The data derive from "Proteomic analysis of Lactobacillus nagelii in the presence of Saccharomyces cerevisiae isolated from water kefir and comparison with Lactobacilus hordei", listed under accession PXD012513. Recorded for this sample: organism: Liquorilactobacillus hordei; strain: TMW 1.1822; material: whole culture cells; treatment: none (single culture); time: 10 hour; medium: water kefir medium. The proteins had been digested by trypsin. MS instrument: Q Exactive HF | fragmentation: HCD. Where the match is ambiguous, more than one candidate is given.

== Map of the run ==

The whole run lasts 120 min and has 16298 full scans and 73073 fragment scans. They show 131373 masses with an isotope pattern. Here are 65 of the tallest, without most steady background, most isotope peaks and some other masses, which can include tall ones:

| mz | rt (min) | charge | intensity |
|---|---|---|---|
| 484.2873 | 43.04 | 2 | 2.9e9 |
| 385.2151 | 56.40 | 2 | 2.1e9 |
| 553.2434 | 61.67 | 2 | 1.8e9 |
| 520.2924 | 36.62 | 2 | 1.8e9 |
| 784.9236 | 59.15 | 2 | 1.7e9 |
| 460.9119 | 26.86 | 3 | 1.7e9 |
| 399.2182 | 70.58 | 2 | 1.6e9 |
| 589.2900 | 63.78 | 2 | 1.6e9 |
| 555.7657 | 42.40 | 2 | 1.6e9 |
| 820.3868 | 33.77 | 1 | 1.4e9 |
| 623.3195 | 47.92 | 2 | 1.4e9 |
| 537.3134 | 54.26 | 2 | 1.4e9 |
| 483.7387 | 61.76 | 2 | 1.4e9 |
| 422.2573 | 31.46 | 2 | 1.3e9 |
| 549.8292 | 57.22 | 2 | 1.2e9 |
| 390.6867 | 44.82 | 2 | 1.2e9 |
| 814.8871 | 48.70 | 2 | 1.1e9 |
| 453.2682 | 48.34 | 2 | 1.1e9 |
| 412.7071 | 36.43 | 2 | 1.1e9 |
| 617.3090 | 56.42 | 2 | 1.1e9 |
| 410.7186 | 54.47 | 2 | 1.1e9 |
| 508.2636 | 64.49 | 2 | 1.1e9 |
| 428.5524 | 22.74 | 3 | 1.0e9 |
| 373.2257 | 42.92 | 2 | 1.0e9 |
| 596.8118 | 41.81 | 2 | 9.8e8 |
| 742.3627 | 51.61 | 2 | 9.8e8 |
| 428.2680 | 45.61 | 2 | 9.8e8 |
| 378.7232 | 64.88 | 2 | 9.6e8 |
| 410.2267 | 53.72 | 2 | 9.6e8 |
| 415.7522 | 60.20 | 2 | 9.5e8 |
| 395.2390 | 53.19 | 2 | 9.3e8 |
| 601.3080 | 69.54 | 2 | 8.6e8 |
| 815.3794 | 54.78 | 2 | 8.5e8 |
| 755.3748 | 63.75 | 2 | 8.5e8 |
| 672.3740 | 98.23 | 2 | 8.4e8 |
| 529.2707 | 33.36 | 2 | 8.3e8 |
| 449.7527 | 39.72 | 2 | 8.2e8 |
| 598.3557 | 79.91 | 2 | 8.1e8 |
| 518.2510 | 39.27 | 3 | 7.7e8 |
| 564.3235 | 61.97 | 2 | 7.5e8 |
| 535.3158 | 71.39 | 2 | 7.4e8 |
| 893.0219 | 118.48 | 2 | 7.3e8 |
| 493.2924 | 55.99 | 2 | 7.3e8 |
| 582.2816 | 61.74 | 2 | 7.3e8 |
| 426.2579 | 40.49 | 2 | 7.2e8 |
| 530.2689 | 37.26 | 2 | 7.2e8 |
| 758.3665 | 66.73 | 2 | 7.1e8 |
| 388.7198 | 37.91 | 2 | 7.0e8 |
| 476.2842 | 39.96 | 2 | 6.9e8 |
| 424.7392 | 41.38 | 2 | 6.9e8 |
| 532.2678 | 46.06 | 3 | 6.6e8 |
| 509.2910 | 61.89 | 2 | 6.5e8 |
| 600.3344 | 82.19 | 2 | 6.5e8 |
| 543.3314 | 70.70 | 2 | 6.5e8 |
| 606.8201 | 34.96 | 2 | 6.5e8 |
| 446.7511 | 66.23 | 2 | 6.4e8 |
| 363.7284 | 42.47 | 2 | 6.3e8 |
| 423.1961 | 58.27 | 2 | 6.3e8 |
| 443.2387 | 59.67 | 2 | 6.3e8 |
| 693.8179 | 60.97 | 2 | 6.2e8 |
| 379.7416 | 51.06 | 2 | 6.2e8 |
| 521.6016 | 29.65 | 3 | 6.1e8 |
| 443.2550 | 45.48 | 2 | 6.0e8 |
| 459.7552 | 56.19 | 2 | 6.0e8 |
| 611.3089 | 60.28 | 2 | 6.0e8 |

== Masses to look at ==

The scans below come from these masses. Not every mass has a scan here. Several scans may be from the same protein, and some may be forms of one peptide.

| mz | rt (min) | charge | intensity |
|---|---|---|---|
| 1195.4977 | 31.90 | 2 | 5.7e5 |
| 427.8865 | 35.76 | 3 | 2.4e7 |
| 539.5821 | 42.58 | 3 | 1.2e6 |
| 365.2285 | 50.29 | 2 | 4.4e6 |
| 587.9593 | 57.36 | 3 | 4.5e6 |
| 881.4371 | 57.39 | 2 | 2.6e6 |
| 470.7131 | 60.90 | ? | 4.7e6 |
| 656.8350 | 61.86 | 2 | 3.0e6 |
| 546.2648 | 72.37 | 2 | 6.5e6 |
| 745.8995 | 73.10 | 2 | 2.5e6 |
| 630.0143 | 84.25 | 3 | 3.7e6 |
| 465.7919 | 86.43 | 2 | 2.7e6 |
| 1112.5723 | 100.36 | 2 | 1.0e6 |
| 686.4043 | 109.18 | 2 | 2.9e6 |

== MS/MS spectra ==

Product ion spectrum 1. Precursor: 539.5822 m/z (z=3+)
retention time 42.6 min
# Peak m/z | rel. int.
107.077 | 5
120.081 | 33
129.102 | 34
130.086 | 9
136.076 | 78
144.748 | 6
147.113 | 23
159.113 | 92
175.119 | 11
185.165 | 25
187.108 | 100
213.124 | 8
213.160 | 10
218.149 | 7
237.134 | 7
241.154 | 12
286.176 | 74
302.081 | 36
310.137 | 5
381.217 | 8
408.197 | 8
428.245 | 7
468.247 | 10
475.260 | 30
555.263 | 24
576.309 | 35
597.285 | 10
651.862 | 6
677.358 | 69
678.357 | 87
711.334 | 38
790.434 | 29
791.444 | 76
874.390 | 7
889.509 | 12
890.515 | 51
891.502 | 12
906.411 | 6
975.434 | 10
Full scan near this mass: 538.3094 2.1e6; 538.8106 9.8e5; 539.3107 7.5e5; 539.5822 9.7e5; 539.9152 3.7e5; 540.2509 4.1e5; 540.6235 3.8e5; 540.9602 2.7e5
Fragment matches:
120.081	imm F
129.102	y_1-H2O
130.086	y_1-NH3
136.076	imm Y
147.113	y_1
218.149	y_2
237.134	b_2
381.217	y_3
408.197	b_4
468.247	y_4
555.263	b_5
597.285	y_5
711.334	y_6
874.390	y_7
906.411	b_8
975.434	y_8
Candidates:
* VHGNFSTYNESYAK 99%
Likely also present: SVVLTTGTAAR [z=2] - y_1 175.119, b_2 187.108, b_3 286.176, y_5 475.260, y_6 576.309, y_7 677.358, y_9 889.509

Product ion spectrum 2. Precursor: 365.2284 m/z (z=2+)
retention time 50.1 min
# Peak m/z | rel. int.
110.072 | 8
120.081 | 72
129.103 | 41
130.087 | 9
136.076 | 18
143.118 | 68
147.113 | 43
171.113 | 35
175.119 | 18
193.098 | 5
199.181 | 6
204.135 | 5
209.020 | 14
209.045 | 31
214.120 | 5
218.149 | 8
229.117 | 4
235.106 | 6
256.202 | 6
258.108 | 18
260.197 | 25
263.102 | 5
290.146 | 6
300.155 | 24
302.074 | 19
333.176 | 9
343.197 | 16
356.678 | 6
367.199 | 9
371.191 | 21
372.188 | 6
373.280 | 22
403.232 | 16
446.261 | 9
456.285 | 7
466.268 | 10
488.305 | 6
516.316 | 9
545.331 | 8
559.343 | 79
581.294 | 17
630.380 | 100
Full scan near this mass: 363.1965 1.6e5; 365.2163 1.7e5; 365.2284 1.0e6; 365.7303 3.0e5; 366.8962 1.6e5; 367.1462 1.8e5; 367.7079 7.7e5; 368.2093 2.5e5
Fragment matches:
129.103	y_1-H2O
130.087	y_1-NH3
143.118	a_2
147.113	y_1
171.113	b_2
229.117	internal DL
258.108	internal AAD
260.197	y_2
300.155	internal ADL
371.191	internal AADL
373.280	y_3
488.305	y_4
559.343	y_5
630.380	y_6
Candidates:
* VAADLLK 98%

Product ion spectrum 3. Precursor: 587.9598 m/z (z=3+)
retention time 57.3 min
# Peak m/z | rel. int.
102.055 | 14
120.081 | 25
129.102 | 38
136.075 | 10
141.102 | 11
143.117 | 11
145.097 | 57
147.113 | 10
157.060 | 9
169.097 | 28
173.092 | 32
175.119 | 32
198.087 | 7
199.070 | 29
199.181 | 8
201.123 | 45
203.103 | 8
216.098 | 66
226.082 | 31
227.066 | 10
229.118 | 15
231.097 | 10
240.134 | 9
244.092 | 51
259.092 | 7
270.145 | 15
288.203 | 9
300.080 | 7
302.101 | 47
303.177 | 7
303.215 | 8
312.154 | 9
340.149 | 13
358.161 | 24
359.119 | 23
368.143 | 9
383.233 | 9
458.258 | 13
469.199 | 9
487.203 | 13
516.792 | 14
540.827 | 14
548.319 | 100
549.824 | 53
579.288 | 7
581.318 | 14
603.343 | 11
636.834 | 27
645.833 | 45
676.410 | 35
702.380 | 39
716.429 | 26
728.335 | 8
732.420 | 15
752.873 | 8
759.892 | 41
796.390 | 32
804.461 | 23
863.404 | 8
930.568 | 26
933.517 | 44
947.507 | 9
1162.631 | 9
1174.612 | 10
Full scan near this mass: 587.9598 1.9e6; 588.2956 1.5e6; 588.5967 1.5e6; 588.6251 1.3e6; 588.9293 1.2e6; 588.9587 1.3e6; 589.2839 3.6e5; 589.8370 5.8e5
Fragment matches:
102.055	imm E
136.075	imm Y
175.119	y_1
201.123	internal DI-CO
216.098	a_2
226.082	b_2-H2O
227.066	b_2-NH3
229.118	internal DI
231.097	internal EE-CO
244.092	b_2
259.092	internal EE
288.203	y_2
340.149	internal EDI-H2O
358.161	internal EDI
359.119	b_3
458.258	y_7-H2O 2+
487.203	internal EDIE
516.792	y_8 2+
548.319	y_4
581.318	y_9 2+
636.834	y_10-H2O 2+
645.833	y_10 2+
676.410	y_5
702.380	y_11 2+
759.892	y_12 2+
804.461	y_6
933.517	y_7
Candidates:
* NEDIEEVEQKPYIR 99%

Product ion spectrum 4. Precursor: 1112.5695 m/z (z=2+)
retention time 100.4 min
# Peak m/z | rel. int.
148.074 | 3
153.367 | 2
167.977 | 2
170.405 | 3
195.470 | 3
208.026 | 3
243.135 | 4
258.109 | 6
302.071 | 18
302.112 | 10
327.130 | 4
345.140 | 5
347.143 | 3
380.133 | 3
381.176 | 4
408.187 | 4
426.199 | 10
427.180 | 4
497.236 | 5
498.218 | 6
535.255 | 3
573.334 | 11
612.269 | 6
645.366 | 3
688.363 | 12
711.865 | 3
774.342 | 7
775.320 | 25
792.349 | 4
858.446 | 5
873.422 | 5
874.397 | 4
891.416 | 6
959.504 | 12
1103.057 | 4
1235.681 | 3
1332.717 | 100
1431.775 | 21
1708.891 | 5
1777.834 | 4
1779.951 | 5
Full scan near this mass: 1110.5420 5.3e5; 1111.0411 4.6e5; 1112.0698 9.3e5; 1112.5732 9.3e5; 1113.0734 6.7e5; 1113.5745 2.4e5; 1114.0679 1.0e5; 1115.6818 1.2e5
Fragment matches:
258.109	b_2
327.130	b_3-H2O
345.140	b_3
426.199	b_4-H2O
427.180	b_4-NH3
497.236	b_5-H2O
498.218	b_5-NH3
573.334	y_5
612.269	b_6-NH3
688.363	y_6
774.342	b_7-H2O
775.320	b_7-NH3
792.349	b_7
873.422	b_8-H2O
874.397	b_8-NH3
891.416	b_8
959.504	y_9
1103.057	p-H2O 2+
1235.681	y_11
1332.717	y_12
1431.775	y_13
1708.891	y_15
1779.951	y_16
Candidates:
* QESVANYVPYLTAVDLQQGK as its M+1 isotope 99%

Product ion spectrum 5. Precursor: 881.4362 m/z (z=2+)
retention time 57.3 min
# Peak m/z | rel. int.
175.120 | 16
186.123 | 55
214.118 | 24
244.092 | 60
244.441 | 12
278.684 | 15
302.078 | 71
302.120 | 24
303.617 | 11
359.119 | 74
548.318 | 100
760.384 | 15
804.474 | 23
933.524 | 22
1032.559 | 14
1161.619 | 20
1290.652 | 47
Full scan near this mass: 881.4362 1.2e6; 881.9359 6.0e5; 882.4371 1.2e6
Same neutral mass as scan 3, at another charge and at about the same time. Shared peaks include scan 3's b_2, b_3, y_1, y_4, y_6 and y_7.
Fragment matches:
175.120	y_1
244.092	b_2
359.119	b_3
548.318	y_4
804.474	y_6
933.524	y_7
1161.619	y_9
1290.652	y_10
Candidates:
* NEDIEEVEQKPYIR 99%

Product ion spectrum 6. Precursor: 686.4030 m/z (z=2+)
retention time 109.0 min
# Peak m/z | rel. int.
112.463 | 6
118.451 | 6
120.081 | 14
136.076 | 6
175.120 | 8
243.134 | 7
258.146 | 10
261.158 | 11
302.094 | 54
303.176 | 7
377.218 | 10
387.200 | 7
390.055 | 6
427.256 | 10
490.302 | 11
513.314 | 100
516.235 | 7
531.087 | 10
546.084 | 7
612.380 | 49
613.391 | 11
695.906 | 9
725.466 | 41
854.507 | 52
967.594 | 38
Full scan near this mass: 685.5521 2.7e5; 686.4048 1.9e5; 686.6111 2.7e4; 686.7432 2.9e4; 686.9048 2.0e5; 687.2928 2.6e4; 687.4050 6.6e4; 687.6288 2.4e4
Fragment matches:
120.081	imm F
175.120	y_1
243.134	internal LE
258.146	b_3
261.158	internal FL
303.176	y_2
387.200	b_4-H2O
513.314	y_4
612.380	y_5
725.466	y_6
854.507	y_7
967.594	y_8
Candidates:
* LGSFLELVPIQR 99%

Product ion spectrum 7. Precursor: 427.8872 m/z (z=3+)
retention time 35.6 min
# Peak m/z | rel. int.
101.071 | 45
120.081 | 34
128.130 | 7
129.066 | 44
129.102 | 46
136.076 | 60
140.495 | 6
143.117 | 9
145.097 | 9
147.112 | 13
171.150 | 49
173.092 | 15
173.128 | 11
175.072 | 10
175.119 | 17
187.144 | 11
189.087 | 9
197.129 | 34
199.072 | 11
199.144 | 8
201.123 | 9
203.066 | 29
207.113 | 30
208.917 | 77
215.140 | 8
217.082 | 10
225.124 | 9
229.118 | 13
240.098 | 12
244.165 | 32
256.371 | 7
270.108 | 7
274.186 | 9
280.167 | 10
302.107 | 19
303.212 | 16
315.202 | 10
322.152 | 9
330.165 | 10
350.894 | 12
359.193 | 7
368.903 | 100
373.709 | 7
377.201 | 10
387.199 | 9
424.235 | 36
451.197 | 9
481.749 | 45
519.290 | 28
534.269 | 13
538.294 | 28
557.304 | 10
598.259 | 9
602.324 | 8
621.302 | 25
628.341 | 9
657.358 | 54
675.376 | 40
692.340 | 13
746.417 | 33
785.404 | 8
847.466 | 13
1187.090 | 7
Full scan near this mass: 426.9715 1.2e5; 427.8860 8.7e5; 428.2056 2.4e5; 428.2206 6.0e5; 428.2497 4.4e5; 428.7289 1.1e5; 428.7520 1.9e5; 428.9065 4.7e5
Fragment matches: nothing assigned
Candidates: no reliable match

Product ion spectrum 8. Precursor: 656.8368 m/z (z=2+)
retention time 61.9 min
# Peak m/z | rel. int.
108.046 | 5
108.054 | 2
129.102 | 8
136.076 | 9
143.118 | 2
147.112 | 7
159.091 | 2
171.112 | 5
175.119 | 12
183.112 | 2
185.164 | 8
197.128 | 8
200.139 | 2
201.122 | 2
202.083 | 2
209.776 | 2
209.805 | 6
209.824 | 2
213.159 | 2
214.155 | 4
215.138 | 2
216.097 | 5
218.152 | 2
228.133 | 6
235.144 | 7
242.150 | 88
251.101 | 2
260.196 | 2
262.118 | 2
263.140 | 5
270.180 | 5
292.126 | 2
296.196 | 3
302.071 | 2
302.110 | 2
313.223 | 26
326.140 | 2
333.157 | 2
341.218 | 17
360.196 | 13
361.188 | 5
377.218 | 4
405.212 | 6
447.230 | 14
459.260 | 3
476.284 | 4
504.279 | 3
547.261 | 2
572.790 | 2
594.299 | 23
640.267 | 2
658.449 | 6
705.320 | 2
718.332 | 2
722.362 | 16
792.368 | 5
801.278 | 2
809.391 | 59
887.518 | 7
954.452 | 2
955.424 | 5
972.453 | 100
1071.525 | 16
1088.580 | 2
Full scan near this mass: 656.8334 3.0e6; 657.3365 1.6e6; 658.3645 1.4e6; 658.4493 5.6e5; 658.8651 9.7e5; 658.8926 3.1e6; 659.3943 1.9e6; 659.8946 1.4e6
Fragment matches:
136.076	imm Y
143.118	internal GL-CO
171.112	internal GL
175.119	y_1
185.164	internal LV-CO
213.159	internal LV
214.155	a_3
216.097	internal SQ
235.144	internal VY-CO
242.150	b_3
251.101	internal YS
263.140	internal VY
270.180	internal GLV
292.126	internal FSG
313.223	a_4
341.218	b_4
360.196	y_3
447.230	y_4
476.284	a_5
504.279	b_5
594.299	y_5
722.362	y_6
792.368	y_7-NH3
809.391	y_7
955.424	y_8-NH3
972.453	y_8
1071.525	y_9
Candidates:
* AGLVYSQFSGQR 99%

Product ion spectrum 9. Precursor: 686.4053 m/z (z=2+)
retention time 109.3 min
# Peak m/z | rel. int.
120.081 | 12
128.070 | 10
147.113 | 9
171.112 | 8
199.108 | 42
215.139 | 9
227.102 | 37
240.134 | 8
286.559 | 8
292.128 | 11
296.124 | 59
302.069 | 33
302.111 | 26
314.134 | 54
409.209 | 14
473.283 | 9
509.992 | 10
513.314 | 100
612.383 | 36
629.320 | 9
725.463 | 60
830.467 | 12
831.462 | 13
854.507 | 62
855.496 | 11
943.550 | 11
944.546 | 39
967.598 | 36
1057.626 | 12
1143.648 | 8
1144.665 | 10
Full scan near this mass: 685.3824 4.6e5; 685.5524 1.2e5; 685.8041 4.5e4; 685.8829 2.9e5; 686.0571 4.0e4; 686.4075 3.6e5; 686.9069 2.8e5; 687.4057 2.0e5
Same precursor as scan 6 and at about the same time. Shared peaks include that scan's y_4, y_5, y_6, y_7 and y_8.
Fragment matches:
120.081	imm F
171.112	b_2
240.134	b_3-H2O
292.128	internal GSF
513.314	y_4
612.383	y_5
629.320	b_6-H2O
725.463	y_6
854.507	y_7
967.598	y_8
Candidates:
* LGSFLELVPIQR 99%

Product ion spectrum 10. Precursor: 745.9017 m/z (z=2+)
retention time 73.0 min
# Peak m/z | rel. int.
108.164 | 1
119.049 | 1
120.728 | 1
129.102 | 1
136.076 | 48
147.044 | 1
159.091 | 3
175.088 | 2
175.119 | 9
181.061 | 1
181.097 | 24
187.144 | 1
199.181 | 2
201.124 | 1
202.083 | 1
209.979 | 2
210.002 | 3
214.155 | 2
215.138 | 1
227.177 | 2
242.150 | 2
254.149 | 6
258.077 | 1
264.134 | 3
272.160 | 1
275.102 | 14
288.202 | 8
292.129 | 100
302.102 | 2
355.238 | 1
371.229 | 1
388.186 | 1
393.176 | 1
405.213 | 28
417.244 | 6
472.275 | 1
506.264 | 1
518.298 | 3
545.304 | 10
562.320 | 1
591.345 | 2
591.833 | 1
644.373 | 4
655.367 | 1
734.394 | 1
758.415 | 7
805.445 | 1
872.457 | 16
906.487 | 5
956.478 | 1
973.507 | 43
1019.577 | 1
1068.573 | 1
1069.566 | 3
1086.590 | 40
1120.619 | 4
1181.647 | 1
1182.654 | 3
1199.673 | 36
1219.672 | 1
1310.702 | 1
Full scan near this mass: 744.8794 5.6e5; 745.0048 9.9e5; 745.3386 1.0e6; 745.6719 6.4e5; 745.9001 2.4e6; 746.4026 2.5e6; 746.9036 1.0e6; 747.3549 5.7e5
Fragment matches:
136.076	imm Y
175.119	y_1
187.144	internal LT-CO
199.181	internal IL-CO
214.155	internal QI-CO
215.138	internal LT
227.177	internal IL
242.150	internal QI
264.134	a_2
275.102	b_2-NH3
288.202	y_2
292.129	b_2
388.186	b_3-NH3
405.213	b_3
417.244	y_3
518.298	b_4
545.304	y_4
591.833	y_10-NH3 2+
644.373	y_5
655.367	y_11-H2O 2+
758.415	y_6
872.457	y_7
956.478	y_8-NH3
973.507	y_8
1068.573	y_9-H2O
1069.566	y_9-NH3
1086.590	y_9
1182.654	y_10-NH3
1199.673	y_10
1310.702	y_11-NH3
Candidates:
* YQILTNNVQELR 99%

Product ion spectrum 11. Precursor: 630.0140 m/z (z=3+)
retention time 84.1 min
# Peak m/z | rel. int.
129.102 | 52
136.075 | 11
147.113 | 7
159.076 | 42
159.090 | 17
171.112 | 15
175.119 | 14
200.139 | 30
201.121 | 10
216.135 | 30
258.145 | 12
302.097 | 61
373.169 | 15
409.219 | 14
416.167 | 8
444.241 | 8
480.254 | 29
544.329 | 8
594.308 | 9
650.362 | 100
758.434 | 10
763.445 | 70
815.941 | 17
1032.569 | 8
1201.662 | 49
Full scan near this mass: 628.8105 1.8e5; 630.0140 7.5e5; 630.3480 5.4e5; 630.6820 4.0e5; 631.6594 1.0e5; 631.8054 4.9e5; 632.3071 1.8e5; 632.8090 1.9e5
Fragment matches:
136.075	imm Y
159.076	b_2
171.112	internal LG
175.119	y_1
216.135	internal SK
258.145	b_3
373.169	b_4
409.219	y_3
480.254	y_4
650.362	y_6
758.434	y_14 2+
763.445	y_7
815.941	y_15 2+
1201.662	y_11
Candidates:
* TGVDVSKPNNLLGLAYAR 99%

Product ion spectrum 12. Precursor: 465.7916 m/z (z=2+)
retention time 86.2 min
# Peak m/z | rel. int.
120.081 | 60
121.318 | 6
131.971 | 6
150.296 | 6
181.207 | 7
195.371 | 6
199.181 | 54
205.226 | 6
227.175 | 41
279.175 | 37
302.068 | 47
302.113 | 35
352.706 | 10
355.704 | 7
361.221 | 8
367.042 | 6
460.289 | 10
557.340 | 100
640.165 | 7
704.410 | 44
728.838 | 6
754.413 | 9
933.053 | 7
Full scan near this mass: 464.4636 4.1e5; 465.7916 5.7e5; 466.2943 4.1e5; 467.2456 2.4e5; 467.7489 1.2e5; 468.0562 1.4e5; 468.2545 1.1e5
Fragment matches:
120.081	imm F
199.181	a_2
227.175	b_2
279.175	y_5 2+
352.706	y_6 2+
361.221	y_3
460.289	y_4
557.340	y_5
704.410	y_6
Candidates:
* LLFPVVSR 99%

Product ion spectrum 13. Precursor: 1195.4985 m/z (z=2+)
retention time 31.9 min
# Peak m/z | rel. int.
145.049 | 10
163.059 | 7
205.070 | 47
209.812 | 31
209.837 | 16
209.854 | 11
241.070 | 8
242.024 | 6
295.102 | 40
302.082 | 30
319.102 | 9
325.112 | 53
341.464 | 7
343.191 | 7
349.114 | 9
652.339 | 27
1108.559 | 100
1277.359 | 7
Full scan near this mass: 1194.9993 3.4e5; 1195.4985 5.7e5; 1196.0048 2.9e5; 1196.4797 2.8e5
Fragment matches: nothing assigned
Candidates: no peptide assigned

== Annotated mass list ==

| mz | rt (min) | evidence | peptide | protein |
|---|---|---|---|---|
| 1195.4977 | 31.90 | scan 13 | unknown | - |
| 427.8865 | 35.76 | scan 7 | unknown | - |
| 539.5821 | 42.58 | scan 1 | VHGNFSTYNESYAK | tmcAL |
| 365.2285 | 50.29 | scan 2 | VAADLLK | tmcAL |
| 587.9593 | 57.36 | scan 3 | NEDIEEVEQKPYIR | tmcAL |
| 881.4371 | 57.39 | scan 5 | NEDIEEVEQKPYIR | tmcAL |
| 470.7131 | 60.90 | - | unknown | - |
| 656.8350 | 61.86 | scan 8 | AGLVYSQFSGQR | tmcAL |
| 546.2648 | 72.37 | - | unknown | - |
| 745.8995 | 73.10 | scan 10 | YQILTNNVQELR | tmcAL |
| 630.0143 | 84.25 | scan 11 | TGVDVSKPNNLLGLAYAR | tmcAL |
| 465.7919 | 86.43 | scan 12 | LLFPVVSR | tmcAL |
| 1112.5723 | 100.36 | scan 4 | QESVANYVPYLTAVDLQQGK as its M+1 isotope | tmcAL |
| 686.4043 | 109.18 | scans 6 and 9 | LGSFLELVPIQR | tmcAL |

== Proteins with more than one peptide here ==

- Scans 1, 2, 3, 4, 5, 6, 8, 9, 10, 11 and 12: 9 peptides of tRNA(Met) cytidine acetate ligase (tmcAL, A0A3Q8CDQ3, Liquorilactobacillus hordei). These scans cover residues 119-132, 142-159, 164-175, 205-224, 237-248, 304-317, 336-343, 348-354 and 359-370 of its 380 residues.